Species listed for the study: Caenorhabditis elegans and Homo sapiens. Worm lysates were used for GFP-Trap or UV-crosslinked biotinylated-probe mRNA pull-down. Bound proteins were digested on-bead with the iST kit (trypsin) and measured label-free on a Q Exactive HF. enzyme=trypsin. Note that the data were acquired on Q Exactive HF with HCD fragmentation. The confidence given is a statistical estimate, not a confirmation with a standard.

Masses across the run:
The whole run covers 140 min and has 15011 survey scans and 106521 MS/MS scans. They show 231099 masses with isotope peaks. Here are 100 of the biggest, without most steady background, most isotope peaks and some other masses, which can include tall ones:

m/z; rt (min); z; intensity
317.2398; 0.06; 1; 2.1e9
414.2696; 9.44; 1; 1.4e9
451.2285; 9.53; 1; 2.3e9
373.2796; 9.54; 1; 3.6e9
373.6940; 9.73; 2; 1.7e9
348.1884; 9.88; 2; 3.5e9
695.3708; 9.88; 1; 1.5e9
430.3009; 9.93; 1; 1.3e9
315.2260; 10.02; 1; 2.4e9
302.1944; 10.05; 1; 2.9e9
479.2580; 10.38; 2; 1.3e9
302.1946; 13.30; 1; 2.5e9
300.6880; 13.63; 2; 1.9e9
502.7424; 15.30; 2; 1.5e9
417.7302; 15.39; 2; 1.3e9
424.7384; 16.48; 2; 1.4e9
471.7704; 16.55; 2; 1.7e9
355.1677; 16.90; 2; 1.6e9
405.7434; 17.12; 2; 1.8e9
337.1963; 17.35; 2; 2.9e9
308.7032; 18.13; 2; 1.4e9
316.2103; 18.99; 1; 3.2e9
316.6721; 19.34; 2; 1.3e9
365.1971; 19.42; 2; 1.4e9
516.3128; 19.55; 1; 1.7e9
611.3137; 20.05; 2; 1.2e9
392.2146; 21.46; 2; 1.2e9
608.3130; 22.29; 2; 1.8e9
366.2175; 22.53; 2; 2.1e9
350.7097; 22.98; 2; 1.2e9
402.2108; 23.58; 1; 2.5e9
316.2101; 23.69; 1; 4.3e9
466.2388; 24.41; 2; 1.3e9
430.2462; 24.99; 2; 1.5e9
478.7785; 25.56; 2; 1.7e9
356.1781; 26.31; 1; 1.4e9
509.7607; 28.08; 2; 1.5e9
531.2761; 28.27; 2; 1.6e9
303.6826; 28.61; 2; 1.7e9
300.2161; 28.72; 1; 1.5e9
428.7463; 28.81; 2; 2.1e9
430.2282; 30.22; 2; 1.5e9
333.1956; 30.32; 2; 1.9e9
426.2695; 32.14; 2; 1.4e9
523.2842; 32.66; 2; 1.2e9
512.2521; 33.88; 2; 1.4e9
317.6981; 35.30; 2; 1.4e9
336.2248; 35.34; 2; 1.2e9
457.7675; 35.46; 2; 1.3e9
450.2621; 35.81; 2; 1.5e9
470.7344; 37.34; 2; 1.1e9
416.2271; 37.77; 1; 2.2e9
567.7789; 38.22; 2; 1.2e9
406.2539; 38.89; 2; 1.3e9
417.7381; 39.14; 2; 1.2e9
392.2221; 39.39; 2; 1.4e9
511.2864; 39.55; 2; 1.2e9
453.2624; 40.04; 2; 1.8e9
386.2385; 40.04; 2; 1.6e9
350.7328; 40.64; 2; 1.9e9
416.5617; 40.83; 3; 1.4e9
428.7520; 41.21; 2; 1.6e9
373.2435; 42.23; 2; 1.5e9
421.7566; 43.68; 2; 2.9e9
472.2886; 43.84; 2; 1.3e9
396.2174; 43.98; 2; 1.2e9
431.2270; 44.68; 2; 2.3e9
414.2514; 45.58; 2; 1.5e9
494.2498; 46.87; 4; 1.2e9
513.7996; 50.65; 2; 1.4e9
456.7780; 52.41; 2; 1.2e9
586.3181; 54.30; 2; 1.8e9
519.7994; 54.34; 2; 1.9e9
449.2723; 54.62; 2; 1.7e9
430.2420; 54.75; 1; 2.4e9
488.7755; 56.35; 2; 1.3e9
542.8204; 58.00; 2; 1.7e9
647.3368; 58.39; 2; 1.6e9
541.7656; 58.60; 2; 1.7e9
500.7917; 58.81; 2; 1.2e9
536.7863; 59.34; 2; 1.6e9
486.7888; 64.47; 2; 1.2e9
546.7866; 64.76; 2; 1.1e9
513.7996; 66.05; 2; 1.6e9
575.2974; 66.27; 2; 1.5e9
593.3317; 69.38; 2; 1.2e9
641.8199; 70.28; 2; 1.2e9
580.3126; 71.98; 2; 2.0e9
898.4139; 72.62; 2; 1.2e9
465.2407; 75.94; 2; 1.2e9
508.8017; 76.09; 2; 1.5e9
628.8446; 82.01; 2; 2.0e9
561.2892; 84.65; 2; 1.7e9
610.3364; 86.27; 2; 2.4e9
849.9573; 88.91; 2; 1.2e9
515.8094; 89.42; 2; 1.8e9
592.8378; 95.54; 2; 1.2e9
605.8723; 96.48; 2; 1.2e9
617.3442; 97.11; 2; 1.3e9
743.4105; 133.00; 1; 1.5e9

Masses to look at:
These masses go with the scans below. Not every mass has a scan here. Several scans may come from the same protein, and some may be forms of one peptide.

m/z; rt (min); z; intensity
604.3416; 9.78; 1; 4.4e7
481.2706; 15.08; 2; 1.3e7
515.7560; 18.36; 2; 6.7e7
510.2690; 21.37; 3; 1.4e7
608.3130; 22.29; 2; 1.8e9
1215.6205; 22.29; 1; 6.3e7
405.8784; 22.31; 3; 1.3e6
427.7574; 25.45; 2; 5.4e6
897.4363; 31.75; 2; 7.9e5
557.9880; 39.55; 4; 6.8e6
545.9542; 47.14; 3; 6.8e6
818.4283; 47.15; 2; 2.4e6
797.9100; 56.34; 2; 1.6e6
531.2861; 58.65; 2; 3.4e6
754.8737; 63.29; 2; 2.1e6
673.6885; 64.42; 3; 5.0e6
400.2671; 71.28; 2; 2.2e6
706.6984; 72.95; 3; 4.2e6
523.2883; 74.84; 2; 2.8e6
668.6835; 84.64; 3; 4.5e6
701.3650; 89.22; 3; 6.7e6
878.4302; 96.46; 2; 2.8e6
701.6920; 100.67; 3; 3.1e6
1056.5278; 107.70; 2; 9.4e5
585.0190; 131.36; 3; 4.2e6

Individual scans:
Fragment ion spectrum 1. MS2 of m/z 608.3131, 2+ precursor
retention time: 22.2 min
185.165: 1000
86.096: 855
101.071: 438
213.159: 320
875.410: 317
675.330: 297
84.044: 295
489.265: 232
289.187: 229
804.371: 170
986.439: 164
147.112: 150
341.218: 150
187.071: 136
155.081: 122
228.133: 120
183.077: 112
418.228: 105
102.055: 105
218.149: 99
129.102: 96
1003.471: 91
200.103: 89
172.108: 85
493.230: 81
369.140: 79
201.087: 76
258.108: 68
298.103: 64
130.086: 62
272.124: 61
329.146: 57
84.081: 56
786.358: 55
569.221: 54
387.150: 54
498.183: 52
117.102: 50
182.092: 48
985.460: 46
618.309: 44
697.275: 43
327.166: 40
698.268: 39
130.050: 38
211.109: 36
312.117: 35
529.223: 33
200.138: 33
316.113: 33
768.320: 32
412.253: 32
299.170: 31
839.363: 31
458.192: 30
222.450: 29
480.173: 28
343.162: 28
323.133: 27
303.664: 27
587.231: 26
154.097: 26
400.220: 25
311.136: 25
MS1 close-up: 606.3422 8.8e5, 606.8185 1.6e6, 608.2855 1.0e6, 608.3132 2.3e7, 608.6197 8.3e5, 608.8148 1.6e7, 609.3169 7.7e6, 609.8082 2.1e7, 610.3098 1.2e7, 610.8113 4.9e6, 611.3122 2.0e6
Peaks accounted for: y1 +K = 147.112; y2 +A = 218.149; y3 +A = 289.187; y4 +E = 418.228; y5 +A = 489.265; y6 +E = 618.309; y7 +G = 675.330; y8 +E = 804.371; y9 +A = 875.410; y10 +Q = 1003.471; b2 +IV = 213.159; b3 +Q = 341.218; b4 +A = 412.253; y1-H2O = 129.102; y1-NH3 = 130.086; y2-H2O = 200.138; y4-H2O = 400.220; y8-H2O = 786.358; y10-H2O = 985.460; y10-NH3 = 986.439; y10-H2O²⁺ = 493.230; a2 = 185.165; int. QA-CO = 172.108; int. AE-H2O = 183.077; int. EG = 187.071; int. QA = 200.103; int. AE = 201.087; int. VQ = 228.133; int. AEG = 258.108; int. AEA = 272.124; int. EGE-H2O = 298.103; int. VQA = 299.170; int. QAE-H2O = 311.136; int. EGE = 316.113; int. QAE = 329.146; int. AEAA = 343.162; int. AEGE = 387.150; immonium E-H2O = 84.044; immonium K-NH3 = 84.081; immonium L/I = 86.096; immonium Q = 101.071; immonium E = 102.055
Proposed peptides:
  IVQAEGEAEAAK (high)

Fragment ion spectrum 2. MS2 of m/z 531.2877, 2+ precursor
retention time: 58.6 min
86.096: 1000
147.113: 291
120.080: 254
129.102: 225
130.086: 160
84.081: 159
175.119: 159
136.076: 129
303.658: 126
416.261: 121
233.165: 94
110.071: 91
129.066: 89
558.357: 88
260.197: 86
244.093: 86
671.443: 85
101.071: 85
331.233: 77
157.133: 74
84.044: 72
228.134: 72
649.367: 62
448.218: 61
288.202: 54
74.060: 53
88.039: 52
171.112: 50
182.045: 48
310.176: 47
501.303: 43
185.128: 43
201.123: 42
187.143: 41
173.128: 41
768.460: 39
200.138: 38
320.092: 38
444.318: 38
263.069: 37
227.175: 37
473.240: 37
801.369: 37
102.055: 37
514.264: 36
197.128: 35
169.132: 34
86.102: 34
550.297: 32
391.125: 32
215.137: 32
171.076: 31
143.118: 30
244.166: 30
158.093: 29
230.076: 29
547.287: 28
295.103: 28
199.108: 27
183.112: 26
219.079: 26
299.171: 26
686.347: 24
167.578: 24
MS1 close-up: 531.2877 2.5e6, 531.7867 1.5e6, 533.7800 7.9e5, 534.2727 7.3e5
Peaks accounted for: y1 +K = 147.113; y2 +L = 260.197; y3 +A = 331.233; y4 +L = 444.318; y5 +N = 558.357; y6 +L = 671.443; b2 +AG = 129.066; b3 +D = 244.093; b4 +M[+15.9949] = 391.125; y1-H2O = 129.102; y1-NH3 = 130.086; a2 = 101.071; int. LA-CO = 157.133; int. LA = 185.128; int. LN-CO = 200.138; int. LN = 228.134; int. DM[+15.9949] = 263.069; int. NLA = 299.171; int. GDM[+15.9949] = 320.092; immonium K-NH3 = 84.081; immonium L/I = 86.096; immonium D = 88.039
Proposed peptides:
  AGDM[+15.9949]LNLALK (high)

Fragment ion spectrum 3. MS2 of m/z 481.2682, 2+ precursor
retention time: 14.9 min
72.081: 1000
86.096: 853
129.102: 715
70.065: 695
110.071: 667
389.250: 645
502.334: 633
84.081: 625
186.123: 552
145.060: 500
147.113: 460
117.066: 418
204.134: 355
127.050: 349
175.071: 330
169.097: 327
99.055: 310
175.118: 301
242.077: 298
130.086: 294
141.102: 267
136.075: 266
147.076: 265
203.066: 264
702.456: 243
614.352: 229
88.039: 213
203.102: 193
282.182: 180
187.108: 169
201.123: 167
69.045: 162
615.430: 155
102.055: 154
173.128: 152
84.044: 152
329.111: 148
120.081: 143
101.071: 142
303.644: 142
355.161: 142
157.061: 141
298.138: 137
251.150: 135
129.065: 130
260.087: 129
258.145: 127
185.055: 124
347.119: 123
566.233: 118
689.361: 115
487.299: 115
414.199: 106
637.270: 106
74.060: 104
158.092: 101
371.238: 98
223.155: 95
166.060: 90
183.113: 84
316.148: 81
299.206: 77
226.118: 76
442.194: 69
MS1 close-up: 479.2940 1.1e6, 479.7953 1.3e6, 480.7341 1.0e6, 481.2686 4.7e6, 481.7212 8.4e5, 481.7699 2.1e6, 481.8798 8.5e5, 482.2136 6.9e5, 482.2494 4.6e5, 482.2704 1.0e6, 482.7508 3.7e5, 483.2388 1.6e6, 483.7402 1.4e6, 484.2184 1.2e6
Peaks accounted for: y1 +K = 147.113; y2 +G = 204.134; y3 +K[+57.0215] = 389.250; y4 +I = 502.334; y6 +SL = 702.456; b2 +GS = 145.060; b3 +D = 260.087; b4 +S = 347.119; y1-H2O = 129.102; y1-NH3 = 130.086; y2-H2O = 186.123; y2-NH3 = 187.108; y3-H2O = 371.238; b2-H2O = 127.050; b3-H2O = 242.077; b4-H2O = 329.111; b5-H2O = 442.194; a2 = 117.066; int. DSL-H2O = 298.138; int. DSL = 316.148; immonium K-NH3 = 84.081; immonium L/I = 86.096; immonium D = 88.039
Proposed peptides:
  GSDSLIK[+57.0215]GK (fairly high)

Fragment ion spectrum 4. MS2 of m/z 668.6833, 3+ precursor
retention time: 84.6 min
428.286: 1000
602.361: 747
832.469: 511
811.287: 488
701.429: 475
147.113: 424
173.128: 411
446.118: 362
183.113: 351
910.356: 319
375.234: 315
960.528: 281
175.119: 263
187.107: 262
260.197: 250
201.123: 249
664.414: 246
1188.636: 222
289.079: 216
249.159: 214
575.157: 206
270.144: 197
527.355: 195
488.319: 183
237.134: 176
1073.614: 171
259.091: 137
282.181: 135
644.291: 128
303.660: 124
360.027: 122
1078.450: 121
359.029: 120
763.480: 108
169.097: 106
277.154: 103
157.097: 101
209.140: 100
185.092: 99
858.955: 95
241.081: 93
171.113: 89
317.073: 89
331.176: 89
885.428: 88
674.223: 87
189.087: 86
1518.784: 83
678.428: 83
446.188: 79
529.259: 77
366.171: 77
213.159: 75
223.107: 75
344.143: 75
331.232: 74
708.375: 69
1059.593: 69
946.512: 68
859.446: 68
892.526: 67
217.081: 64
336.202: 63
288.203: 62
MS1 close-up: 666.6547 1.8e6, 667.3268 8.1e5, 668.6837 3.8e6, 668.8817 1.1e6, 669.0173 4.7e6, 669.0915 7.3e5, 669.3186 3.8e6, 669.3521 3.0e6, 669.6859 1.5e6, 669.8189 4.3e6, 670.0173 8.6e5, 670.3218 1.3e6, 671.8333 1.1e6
Peaks accounted for: y1 +R = 175.119; y2 +L = 288.203; y3 +S = 375.234; y4 +I = 488.319; y5 +N = 602.361; y6 +V = 701.429; y7 +M = 832.469; y8 +Q = 960.528; y9 +L = 1073.614; y10 +D = 1188.636; y13 +GSK[+58.0055] = 1518.784; y15²⁺ +PT = 858.955; b2 +IS = 201.123; b2-H2O = 183.113; b3-H2O = 270.144; a2 = 173.128; int. GSK[+58.0055]D = 446.188; int. PTGSK[+58.0055] = 529.259; int. PTGSK[+58.0055]D = 644.291
Proposed peptides:
  ISSPTGSK[+58.0055]DLQMVNISLR (medium)

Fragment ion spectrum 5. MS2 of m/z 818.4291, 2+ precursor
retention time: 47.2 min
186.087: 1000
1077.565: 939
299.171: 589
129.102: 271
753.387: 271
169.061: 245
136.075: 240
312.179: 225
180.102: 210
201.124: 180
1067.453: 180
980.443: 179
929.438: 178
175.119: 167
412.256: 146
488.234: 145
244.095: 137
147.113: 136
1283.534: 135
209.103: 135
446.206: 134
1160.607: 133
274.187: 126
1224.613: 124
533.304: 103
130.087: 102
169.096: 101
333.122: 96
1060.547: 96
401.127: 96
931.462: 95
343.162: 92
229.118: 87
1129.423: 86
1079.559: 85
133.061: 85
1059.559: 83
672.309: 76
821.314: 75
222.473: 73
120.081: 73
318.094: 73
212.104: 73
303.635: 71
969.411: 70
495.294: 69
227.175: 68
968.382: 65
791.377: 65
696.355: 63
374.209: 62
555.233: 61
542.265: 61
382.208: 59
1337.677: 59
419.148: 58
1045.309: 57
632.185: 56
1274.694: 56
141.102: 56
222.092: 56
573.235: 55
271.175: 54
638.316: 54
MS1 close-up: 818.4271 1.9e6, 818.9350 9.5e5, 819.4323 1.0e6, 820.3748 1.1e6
Peaks accounted for: y1 +K = 147.113; y5 = 533.304; y7 +GY = 753.387; y10 +PNI = 1077.565; y11 +M[+15.9949] = 1224.613; y12 +L = 1337.677; b2 +GQ = 186.087; b3 +I = 299.171; b4 +L = 412.256; y1-H2O = 129.102; y1-NH3 = 130.087; y10-H2O = 1059.559; y10-NH3 = 1060.547; y11-CH4SO = 1160.607; b2-NH3 = 169.061; b5-CH4SO = 495.294; b5-NH3 = 542.265; a3 = 271.175; int. PN = 212.104; int. IL = 227.175; int. ILM[+15.9949] = 374.209; int. PNIG = 382.208; immonium Y = 136.075
Proposed peptides:
  GQILM[+15.9949]PNIGYGSNKK (high)

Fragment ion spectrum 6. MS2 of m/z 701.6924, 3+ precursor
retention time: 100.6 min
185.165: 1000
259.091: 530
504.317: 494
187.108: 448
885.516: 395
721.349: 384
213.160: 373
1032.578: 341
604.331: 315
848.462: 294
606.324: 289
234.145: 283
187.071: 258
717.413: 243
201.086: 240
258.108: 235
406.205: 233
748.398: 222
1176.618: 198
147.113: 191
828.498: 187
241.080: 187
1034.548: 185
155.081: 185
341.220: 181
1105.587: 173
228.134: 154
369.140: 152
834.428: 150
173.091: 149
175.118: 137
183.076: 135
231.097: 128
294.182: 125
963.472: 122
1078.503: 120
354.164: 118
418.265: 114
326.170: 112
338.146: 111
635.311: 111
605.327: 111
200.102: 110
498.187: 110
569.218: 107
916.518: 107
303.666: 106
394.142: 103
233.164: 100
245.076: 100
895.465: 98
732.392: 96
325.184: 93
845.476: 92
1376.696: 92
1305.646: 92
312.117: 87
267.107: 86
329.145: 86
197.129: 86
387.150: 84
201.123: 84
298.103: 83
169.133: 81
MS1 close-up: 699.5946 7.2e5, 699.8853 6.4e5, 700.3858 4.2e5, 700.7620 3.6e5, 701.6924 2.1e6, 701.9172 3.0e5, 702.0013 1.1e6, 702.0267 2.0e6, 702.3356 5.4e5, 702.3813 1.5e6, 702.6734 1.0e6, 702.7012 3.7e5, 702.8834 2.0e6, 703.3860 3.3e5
Compared with scan 1, the neutral mass is about 887.44 Da heavier. The peaks in common include scan 1's b2, b3 and y1. Moved by the same mass: that scan's y2 to 1105.587 (y10 here), y3 to 1176.618 (y11 here), y4 to 1305.646 (y12 here), y5 to 1376.696 (y13 here).
Peaks accounted for: y1 +K = 147.113; y2 +S = 234.145; y4 +AL = 418.265; y6 +GE = 604.331; y7 +L = 717.413; y8 +M = 848.462; y9 +K[+58.0055] = 1034.548; y10 +A = 1105.587; y11 +A = 1176.618; y12 +E = 1305.646; y13 +A = 1376.696; b2 +IV = 213.160; b3 +Q = 341.220; y4-NH3²⁺ = 201.123; a2 = 185.165; int. AEG = 258.108; int. QAE = 329.145; int. AEGE = 387.150
Proposed peptides:
  IVQAEGEAEAAK[+58.0055]MLGEALSK (medium)

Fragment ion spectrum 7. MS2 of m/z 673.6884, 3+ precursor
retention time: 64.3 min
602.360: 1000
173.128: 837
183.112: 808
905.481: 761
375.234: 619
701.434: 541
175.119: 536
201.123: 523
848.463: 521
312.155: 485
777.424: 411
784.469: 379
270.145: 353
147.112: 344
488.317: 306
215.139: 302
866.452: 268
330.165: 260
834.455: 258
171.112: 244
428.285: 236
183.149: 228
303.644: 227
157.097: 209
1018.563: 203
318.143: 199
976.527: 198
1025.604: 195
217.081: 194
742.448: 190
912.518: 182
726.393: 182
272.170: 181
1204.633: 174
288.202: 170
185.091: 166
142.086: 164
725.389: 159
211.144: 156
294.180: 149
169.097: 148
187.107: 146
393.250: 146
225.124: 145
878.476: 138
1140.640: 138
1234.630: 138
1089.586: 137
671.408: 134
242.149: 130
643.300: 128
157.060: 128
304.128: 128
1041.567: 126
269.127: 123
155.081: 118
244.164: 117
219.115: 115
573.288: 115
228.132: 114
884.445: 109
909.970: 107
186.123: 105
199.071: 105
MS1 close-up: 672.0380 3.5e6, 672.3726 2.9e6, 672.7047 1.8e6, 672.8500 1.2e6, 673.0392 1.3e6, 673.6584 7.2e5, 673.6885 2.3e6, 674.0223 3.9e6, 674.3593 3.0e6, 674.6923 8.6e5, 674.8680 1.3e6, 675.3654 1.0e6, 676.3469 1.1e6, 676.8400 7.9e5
Peaks accounted for: y1 +R = 175.119; y2 +L = 288.202; y3 +S = 375.234; y4 +I = 488.317; y5 +N = 602.360; y6 +V = 701.434; y7 +M[+15.9949] = 848.463; y8 +Q = 976.527; y10 +DL = 1204.633; y15²⁺ = 866.452; y16²⁺ +S = 909.970; b2 +IS = 201.123; y7-CH4SO = 784.469; y8-CH4SO = 912.518; y9-CH4SO = 1025.604; y10-CH4SO = 1140.640; y15-CH4SO²⁺ = 834.455; b2-H2O = 183.112; b3-H2O = 270.145; a2 = 173.128; int. SP-CO = 157.097; int. SP = 185.091; int. NI = 228.132; int. LQ = 242.149; int. PTGSK[+57.0215]D = 643.300
Proposed peptides:
  ISSPTGSK[+57.0215]DLQM[+15.9949]VNISLR (medium)

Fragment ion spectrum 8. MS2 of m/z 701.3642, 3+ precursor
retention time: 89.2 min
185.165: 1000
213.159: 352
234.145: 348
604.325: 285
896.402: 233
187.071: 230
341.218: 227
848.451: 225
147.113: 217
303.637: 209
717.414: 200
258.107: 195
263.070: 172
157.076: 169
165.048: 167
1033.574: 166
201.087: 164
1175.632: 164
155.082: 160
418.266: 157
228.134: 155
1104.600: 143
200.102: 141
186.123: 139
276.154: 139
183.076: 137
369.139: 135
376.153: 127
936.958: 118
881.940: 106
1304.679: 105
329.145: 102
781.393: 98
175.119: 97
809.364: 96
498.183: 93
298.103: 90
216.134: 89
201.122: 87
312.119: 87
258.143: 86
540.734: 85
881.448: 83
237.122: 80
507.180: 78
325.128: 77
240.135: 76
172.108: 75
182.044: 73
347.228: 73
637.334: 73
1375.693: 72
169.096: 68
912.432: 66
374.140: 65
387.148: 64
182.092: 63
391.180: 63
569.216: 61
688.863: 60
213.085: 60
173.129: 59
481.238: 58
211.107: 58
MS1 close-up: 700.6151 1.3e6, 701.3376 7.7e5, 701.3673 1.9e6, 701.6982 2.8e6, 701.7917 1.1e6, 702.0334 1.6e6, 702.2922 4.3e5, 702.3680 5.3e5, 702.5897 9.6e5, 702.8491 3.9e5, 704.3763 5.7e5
Compared with scan 1, this peptide measures about 886.46 Da heavier. Recurring here: that scan's b2, b3 and y1. Shifted by that mass: that scan's y2 to 1104.600 (y10 here), y3 to 1175.632 (y11 here), y4 to 1304.679 (y12 here).
Peaks accounted for: y1 +K = 147.113; y2 +S = 234.145; y3 +L = 347.228; y4 +A = 418.266; y6 +GE = 604.325; y7 +L = 717.414; y8 +M = 848.451; y9 +K[+57.0215] = 1033.574; y10 +A = 1104.600; y11 +A = 1175.632; y12 +E = 1304.679; y15²⁺ +GEA = 781.393; y17²⁺ +AE = 881.448; b2 +IV = 213.159; b3 +Q = 341.218; y2-H2O = 216.134; y4-NH3²⁺ = 201.122; y18-NH3²⁺ = 936.958; a2 = 185.165; int. QA-CO = 172.108; int. AE-H2O = 183.076; int. EG = 187.071; int. QA = 200.102; int. AE = 201.087; int. VQ = 228.134; int. AEG = 258.107; int. QAE = 329.145; int. AEGE = 387.148
Proposed peptides:
  IVQAEGEAEAAK[+57.0215]MLGEALSK (fairly high)

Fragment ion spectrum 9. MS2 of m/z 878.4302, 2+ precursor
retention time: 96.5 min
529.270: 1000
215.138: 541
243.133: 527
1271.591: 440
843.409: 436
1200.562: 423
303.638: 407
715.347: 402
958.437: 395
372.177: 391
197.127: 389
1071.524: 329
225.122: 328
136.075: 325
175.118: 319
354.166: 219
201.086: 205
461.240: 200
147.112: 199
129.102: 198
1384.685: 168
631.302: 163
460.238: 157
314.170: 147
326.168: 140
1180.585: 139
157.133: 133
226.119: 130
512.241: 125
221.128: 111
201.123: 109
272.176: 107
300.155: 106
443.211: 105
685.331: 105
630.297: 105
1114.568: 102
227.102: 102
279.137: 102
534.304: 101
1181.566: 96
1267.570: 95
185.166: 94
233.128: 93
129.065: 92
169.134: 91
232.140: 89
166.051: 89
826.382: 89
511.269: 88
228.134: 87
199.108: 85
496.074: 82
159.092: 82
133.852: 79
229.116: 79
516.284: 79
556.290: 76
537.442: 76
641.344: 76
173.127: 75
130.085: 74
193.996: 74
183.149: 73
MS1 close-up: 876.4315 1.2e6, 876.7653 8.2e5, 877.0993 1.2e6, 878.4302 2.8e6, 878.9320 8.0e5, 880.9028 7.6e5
Peaks accounted for: y1 +R = 175.118; y4 +PQE = 529.270; y5 +W = 715.347; y6 +Q = 843.409; y7 +D = 958.437; y8 +L = 1071.524; y9 +E = 1200.562; y10 +A = 1271.591; y11 +L = 1384.685; b2 +EL = 243.133; b3 +E = 372.177; b5 +LA = 556.290; b6 +E = 685.331; y4-H2O = 511.269; y4-NH3 = 512.241; y6-NH3 = 826.382; b2-H2O = 225.122; b3-H2O = 354.166; a2 = 215.138; int. AE = 201.086; int. LD-CO = 201.123; int. PQ = 226.119; int. LD = 229.116; int. ELA = 314.170; int. ELAE = 443.211; immonium W = 159.092
Proposed peptides:
  ELELAELDQWPQER (high)

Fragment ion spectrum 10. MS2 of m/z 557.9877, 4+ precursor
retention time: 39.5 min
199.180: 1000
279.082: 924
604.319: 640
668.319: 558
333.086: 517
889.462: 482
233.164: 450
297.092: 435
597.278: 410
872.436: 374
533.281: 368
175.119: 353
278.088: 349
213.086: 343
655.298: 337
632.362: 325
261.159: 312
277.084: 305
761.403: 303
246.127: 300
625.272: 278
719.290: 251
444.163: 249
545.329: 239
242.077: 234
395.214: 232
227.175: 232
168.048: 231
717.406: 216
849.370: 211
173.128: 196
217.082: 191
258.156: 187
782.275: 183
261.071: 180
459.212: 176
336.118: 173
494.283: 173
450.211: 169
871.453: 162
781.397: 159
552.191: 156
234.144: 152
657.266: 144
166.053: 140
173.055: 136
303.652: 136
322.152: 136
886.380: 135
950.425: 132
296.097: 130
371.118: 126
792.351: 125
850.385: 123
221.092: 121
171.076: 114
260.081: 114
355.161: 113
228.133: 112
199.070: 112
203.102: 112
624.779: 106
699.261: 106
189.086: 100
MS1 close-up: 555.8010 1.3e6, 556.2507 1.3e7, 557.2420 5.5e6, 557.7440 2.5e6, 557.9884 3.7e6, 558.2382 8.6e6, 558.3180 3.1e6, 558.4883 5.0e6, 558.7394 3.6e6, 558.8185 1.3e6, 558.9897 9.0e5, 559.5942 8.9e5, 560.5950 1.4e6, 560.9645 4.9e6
Peaks accounted for: none
Proposed peptides: none found

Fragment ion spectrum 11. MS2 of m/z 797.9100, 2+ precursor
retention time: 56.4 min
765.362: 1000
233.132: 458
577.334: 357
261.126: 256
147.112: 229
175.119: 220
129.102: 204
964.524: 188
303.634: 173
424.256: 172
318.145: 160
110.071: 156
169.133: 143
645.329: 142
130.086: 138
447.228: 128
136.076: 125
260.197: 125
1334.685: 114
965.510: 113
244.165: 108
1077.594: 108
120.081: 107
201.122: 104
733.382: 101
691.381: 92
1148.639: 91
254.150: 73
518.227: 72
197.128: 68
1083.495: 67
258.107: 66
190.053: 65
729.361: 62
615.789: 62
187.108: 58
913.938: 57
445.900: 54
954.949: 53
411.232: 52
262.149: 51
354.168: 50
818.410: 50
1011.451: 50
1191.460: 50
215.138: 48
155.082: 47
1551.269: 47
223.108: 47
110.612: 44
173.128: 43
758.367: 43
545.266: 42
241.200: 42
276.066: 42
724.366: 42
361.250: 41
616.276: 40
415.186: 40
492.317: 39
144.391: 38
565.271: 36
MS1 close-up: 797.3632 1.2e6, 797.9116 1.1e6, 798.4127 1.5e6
Peaks accounted for: y1 +K = 147.112; y2 +I = 260.197; y5 +PGY = 577.334; y6 +N = 691.381; y8 +SK[+58.0055] = 964.524; y9 +L = 1077.594; y10 +A = 1148.639; y12 +GE = 1334.685; b2 +M[+15.9949]L = 261.126; b3 +G = 318.145; b5 +EA = 518.227; y1-H2O = 129.102; y1-NH3 = 130.086; b2-CH4SO = 197.128; b3-CH4SO = 254.150; a2 = 233.132; int. GEA = 258.107; immonium Y = 136.076
Proposed peptides:
  M[+15.9949]LGEALSK[+58.0055]NPGYIK (medium)

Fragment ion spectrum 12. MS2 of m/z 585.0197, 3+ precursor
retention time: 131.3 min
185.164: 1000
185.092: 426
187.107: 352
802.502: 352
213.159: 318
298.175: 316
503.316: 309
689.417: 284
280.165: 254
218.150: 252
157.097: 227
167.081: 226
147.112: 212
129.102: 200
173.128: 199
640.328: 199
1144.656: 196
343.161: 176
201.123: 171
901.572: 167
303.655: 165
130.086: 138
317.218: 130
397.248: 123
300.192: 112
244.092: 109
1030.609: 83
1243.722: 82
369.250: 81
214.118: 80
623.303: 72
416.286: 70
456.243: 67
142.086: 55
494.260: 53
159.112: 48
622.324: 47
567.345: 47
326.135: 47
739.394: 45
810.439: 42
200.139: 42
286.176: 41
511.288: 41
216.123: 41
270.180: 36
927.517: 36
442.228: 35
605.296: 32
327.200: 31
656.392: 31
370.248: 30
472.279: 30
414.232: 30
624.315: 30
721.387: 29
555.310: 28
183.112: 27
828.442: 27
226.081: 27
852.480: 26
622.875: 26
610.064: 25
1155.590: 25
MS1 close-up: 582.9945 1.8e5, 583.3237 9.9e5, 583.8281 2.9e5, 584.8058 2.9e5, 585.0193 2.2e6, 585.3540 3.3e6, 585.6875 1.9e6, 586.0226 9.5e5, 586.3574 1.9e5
Peaks accounted for: y1 +K = 147.112; y2 +A = 218.150; y3 +V = 317.218; y3²⁺ = 159.112; y4 +V = 416.286; y5 +S = 503.316; y6 +K[+58.0055] = 689.417; y7 +L = 802.502; y8 +V = 901.572; y9 +E = 1030.609; y10 +N = 1144.656; y11 +V = 1243.722; b2 +VL = 213.159; b4 +PS = 397.248; b8 = 852.480; y1-H2O = 129.102; y1-NH3 = 130.086; y2-H2O = 200.139; y2-NH3 = 201.123; y3-NH3 = 300.192; a2 = 185.164; a4 = 369.250; int. PS-CO = 157.097; int. PS-H2O = 167.081; int. PS = 185.092; int. SV = 187.107; int. VN = 214.118; int. NE-H2O = 226.081; int. NE = 244.092; int. VVA = 270.180; int. LPS-H2O = 280.165; int. SVV = 286.176; int. LPS = 298.175; int. IVN = 327.200; int. VNE = 343.161; int. SIVN = 414.232; int. VNEV = 442.228; int. IVNE = 456.243; int. K[+58.0055]SVV = 472.279; int. PSIVN = 511.288; int. PSIVNE = 640.328
Proposed peptides:
  VLPSIVNEVLK[+58.0055]SVVAK (medium)

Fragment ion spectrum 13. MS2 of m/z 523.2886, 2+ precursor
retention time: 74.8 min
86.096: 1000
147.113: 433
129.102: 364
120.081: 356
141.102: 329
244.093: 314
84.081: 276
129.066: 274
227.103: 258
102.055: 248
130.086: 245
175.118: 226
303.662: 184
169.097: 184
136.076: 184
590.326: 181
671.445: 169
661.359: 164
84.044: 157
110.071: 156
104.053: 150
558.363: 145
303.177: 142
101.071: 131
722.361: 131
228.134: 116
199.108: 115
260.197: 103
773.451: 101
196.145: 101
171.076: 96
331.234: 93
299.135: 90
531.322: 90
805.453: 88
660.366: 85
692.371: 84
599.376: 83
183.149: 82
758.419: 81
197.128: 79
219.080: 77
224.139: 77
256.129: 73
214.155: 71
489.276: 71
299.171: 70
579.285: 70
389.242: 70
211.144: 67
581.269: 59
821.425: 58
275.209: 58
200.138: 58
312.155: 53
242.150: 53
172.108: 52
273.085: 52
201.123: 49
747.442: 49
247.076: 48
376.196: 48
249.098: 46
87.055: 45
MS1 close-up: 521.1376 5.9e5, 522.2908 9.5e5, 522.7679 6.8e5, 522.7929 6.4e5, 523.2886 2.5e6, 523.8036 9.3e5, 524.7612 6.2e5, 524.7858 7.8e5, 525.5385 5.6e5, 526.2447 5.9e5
Compared with scan 2, this peptide measures about 16.00 Da lighter. Shared peaks include scan 2's b2, b3, y1, y2, y3, y5 and y6.
Peaks accounted for: y1 +K = 147.113; y2 +L = 260.197; y3 +A = 331.234; y5 +NL = 558.363; y6 +L = 671.445; b2 +AG = 129.066; b3 +D = 244.093; y1-H2O = 129.102; y1-NH3 = 130.086; a2 = 101.071; int. NLA = 299.171; immonium K-NH3 = 84.081; immonium L/I = 86.096; immonium N = 87.055; immonium M = 104.053
Proposed peptides:
  AGDMLNLALK (high)

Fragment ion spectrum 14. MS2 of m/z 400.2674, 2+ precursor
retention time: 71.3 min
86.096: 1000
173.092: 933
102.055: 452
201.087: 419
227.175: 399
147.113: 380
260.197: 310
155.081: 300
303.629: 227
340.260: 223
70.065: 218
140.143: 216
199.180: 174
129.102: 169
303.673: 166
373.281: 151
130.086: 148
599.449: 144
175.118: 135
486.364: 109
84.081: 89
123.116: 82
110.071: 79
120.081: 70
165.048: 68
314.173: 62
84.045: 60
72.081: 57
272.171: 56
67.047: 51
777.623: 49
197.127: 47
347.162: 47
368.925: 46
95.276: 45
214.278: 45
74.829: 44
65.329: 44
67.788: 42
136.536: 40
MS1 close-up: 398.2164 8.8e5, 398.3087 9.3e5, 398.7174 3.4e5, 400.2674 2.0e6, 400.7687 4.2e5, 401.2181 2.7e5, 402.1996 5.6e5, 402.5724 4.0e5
Peaks accounted for: y1 +K = 147.113; y2 +L = 260.197; y3 +L = 373.281; y4 +I = 486.364; y5 +L = 599.449; b2 +AE = 201.087; b3 +L = 314.173; y1-H2O = 129.102; y1-NH3 = 130.086; a2 = 173.092; int. LI-CO = 199.180; int. LI = 227.175; int. LIL = 340.260; immonium E-H2O = 84.045; immonium K-NH3 = 84.081; immonium L/I = 86.096; immonium E = 102.055
Proposed peptides:
  AELILLK (low)
  AEIILLK (low)

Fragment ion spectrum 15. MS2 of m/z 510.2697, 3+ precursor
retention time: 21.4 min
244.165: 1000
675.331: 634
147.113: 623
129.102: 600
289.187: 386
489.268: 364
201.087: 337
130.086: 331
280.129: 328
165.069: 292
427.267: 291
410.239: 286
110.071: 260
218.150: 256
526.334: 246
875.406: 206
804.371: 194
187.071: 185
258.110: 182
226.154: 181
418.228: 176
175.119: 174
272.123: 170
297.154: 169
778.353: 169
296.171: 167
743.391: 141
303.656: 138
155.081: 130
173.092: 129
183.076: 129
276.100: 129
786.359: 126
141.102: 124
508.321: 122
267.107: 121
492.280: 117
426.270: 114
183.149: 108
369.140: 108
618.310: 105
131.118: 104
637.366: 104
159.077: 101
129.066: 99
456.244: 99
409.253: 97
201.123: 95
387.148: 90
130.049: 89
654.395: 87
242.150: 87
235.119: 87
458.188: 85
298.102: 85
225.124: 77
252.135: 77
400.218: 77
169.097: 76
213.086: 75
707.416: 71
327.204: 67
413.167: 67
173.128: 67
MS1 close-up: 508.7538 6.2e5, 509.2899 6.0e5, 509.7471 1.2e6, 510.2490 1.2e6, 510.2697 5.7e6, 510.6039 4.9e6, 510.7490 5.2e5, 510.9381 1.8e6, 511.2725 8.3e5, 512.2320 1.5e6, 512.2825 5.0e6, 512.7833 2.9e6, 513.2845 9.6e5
Compared with scan 1, the neutral mass is about 313.18 Da heavier. Shared peaks include scan 1's y2, y3, y4, y5, y6, y7, y8 and y9. Shifted by that mass: scan 1's b2 to 526.334 (b4 here), b3 to 654.395 (b5 here).
Peaks accounted for: y1 +K = 147.113; y2 +A = 218.150; y3 +A = 289.187; y4 +E = 418.228; y5 +A = 489.268; y6 +E = 618.310; y7 +G = 675.331; y8 +E = 804.371; y9 +A = 875.406; b3 +QK[+57.0215]I = 427.267; b4 +V = 526.334; b5 +Q = 654.395; b8²⁺ +AEG = 456.244; y1-H2O = 129.102; y1-NH3 = 130.086; y2-NH3 = 201.123; y4-H2O = 400.218; y8-H2O = 786.359; b2-H2O = 296.171; b2-NH3 = 297.154; b3-H2O = 409.253; b3-NH3 = 410.239; b4-H2O = 508.321; b5-NH3 = 637.366; b6-H2O = 707.416; int. EG-CO = 159.077; int. AE-CO = 173.092; int. AE-H2O = 183.076; int. EG = 187.071; int. AE = 201.087; int. AEG = 258.110; int. AEA = 272.123; int. AEGE = 387.148
Proposed peptides:
  QK[+57.0215]IVQAEGEAEAAK (medium)

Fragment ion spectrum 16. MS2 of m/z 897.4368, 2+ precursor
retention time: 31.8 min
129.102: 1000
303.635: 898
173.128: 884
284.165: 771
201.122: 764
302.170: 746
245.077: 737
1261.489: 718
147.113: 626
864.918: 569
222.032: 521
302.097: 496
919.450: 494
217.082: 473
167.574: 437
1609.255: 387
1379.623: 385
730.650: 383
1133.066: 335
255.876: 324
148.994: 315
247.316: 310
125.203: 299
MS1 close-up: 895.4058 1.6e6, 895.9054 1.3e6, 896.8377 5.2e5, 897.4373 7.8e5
Peaks accounted for: none
Proposed peptides: no confident match

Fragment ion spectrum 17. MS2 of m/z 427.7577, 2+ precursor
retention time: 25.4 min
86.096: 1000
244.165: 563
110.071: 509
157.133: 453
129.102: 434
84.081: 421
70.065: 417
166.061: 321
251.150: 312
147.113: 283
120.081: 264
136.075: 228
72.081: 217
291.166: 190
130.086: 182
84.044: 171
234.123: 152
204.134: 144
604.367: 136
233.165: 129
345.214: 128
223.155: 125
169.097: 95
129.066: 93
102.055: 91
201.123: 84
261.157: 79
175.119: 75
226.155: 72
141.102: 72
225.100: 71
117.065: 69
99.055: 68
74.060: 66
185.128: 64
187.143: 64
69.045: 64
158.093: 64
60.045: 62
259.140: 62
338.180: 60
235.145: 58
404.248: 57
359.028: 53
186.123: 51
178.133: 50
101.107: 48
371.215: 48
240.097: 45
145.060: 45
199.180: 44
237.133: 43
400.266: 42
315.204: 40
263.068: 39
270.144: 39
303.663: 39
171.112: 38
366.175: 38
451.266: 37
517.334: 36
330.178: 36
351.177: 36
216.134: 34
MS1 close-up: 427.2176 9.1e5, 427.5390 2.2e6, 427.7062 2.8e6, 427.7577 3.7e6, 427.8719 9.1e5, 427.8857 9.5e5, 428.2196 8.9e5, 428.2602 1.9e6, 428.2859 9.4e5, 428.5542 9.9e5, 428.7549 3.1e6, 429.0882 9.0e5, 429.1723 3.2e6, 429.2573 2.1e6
Peaks accounted for: y1 +K = 147.113; y2 +G = 204.134; y3 +S = 291.166; y4 +L = 404.248; y5 +L = 517.334; y6 +S = 604.367; y7²⁺ +H = 371.215; b2 +IH = 251.150; b3 +S = 338.180; b4 +L = 451.266; y1-H2O = 129.102; y1-NH3 = 130.086; y2-H2O = 186.123; a2 = 223.155; immonium S = 60.045; immonium K-NH3 = 84.081; immonium L/I = 86.096; immonium K = 101.107; immonium H = 110.071
Proposed peptides:
  IHSLLSGK (fairly high)

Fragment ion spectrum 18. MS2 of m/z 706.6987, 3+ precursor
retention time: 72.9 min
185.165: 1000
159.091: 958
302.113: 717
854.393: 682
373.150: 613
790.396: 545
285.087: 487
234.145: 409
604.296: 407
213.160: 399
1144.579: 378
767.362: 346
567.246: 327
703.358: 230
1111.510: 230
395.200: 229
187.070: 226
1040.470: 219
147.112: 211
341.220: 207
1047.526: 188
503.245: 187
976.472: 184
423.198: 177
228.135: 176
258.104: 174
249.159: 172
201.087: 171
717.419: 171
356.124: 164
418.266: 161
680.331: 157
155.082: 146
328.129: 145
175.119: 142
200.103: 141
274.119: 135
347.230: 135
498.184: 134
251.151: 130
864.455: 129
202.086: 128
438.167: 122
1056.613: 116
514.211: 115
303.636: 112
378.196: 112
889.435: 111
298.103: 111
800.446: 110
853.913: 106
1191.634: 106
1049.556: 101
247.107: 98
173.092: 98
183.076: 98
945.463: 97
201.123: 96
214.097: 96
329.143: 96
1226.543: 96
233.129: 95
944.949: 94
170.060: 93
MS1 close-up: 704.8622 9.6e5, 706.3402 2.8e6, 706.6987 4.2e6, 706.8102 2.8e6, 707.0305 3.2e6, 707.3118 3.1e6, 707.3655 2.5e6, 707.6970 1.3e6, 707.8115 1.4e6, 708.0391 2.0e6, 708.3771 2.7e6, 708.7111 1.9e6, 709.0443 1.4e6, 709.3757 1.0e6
Against scan 8, the neutral mass is about 16.00 Da heavier. The peaks in common include that scan's b2, b3, y1, y2, y3, y4 and y7. Shifted by that mass, divided by the ion's charge: scan 8's y8 to 864.455, y9 to 1049.556, y11 to 1191.634, y17²⁺ to 889.435.
Peaks accounted for: y1 +K = 147.112; y2 +S = 234.145; y3 +L = 347.230; y4 +A = 418.266; y7 +LGE = 717.419; y8 +M[+15.9949] = 864.455; y9 +K[+57.0215] = 1049.556; y11 +AA = 1191.634; y16²⁺ = 853.913; y17²⁺ +A = 889.435; b2 +IV = 213.160; b3 +Q = 341.220; y4-NH3²⁺ = 201.123; y8-CH4SO = 800.446; y18-NH3²⁺ = 944.949; a2 = 185.165; int. QAE = 329.143
Proposed peptides:
  IVQAEGEAEAAK[+57.0215]M[+15.9949]LGEALSK (fairly high)

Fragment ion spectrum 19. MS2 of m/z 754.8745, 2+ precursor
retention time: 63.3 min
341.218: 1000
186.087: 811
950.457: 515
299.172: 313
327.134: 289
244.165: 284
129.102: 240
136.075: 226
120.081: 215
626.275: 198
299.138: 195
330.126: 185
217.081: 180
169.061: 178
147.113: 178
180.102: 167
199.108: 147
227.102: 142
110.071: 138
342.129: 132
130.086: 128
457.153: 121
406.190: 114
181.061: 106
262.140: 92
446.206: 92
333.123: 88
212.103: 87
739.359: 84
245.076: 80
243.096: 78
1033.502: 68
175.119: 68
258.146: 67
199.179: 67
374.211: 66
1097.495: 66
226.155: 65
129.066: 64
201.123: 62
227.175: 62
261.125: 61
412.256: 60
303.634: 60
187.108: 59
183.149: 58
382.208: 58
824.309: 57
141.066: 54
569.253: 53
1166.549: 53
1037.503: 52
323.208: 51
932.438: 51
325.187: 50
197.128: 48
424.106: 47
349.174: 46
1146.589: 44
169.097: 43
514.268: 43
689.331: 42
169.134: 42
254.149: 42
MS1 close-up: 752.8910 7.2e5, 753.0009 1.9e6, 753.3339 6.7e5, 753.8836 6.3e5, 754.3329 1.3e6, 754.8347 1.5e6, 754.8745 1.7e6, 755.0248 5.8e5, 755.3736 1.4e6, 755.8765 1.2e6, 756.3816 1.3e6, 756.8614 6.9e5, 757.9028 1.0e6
Against scan 5, the neutral mass is about 127.11 Da lighter. Recurring here: scan 5's b2, b3, b4 and y1. Moved by the same mass: scan 5's y5 to 406.190 (y4 here), y7 to 626.275 (y6 here), y10 to 950.457 (y9 here), y11 to 1097.495 (y10 here).
Peaks accounted for: y1 +K = 147.113; y2 +N[+0.9840] = 262.140; y3 +S = 349.174; y4 +G = 406.190; y5 +Y = 569.253; y6 +G = 626.275; y7 +I = 739.359; y9 +PN = 950.457; y10 +M[+15.9949] = 1097.495; b2 +GQ = 186.087; b3 +I = 299.172; b4 +L = 412.256; y1-H2O = 129.102; y1-NH3 = 130.086; y9-H2O = 932.438; y10-CH4SO = 1033.502; b2-NH3 = 169.061; int. PNI = 325.187; int. ILM[+15.9949] = 374.211; int. PNIG = 382.208; immonium Y = 136.075
Proposed peptides:
  GQILM[+15.9949]PNIGYGSN[+0.9840]K (high)

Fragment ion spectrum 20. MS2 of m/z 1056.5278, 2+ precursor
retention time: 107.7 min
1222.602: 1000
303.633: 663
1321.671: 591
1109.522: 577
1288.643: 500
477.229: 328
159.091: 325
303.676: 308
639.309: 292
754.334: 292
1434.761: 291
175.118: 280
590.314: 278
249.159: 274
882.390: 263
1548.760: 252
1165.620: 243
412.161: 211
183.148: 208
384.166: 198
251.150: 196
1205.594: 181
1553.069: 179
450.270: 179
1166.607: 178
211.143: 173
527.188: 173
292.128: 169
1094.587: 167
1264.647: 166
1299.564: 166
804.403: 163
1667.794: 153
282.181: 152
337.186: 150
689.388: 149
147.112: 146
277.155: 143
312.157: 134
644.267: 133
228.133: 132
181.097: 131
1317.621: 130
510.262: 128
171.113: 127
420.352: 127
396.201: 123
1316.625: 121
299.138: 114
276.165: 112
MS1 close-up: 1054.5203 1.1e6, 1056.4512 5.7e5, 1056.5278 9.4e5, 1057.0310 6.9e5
Peaks accounted for: y1 +R = 175.118; y2 +T = 276.165; y4 +SF = 510.262; y5 +E = 639.309; y6 +D = 754.334; y7 +Q = 882.390; y9 +NL = 1109.522; y10 +L = 1222.602; y11 +V = 1321.671; y12 +L = 1434.761; b2 +YL = 277.155; y10-NH3 = 1205.594; a2 = 249.159
Proposed peptides:
  YLTADNLVLNLQDESFTR (high)

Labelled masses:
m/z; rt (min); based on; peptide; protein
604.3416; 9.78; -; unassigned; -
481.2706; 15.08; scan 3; GSDSLIK[+57.0215]GK; PHB2
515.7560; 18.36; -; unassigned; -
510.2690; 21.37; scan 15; QK[+57.0215]IVQAEGEAEAAK (uncertain); PHB2, if the peptide is right
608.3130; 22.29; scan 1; IVQAEGEAEAAK; PHB2
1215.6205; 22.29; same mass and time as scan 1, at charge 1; IVQAEGEAEAAK; PHB2
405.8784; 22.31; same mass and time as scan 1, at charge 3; IVQAEGEAEAAK; PHB2
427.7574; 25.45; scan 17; IHSLLSGK; -
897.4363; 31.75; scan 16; unassigned; -
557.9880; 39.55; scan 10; unassigned; -
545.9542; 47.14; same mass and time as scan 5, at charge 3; GQILM[+15.9949]PNIGYGSNKK; RPL32
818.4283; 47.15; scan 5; GQILM[+15.9949]PNIGYGSNKK; RPL32
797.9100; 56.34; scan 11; M[+15.9949]LGEALSK[+58.0055]NPGYIK (uncertain); PHB2, if the peptide is right
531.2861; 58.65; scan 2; AGDM[+15.9949]LNLALK; PEX13
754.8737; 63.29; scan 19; GQILM[+15.9949]PNIGYGSN[+0.9840]K; RPL32
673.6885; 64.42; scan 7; ISSPTGSK[+57.0215]DLQM[+15.9949]VNISLR (uncertain); PHB2, if the peptide is right
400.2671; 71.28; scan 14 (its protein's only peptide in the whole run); AELILLK (I or L uncertain); OLA1 (or a close relative) (rests on one peptide)
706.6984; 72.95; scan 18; IVQAEGEAEAAK[+57.0215]M[+15.9949]LGEALSK; PHB2
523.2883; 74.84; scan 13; AGDMLNLALK; PEX13
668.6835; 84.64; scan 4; ISSPTGSK[+58.0055]DLQMVNISLR (uncertain); PHB2, if the peptide is right
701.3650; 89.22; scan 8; IVQAEGEAEAAK[+57.0215]MLGEALSK; PHB2
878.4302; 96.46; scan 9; ELELAELDQWPQER; PIEZO1
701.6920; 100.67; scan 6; IVQAEGEAEAAK[+58.0055]MLGEALSK (uncertain); PHB2, if the peptide is right
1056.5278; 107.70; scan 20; YLTADNLVLNLQDESFTR; PHB2
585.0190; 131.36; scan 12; VLPSIVNEVLK[+58.0055]SVVAK (uncertain); PHB2, if the peptide is right

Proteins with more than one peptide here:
- Scans 1, 3, 8, 18 and 20: 4 peptides of Prohibitin-2 (PHB2, Q99623, Homo sapiens). These scans cover residues 225-244 and 272-298 of its 299 residues. Scans 4, 6, 7, 11, 12 and 15 may belong here too.
- Scans 5 and 19: 2 peptides of Large ribosomal subunit protein eL32 (RPL32, P62910, Homo sapiens). These scans cover residues 51-65 of its 135 residues.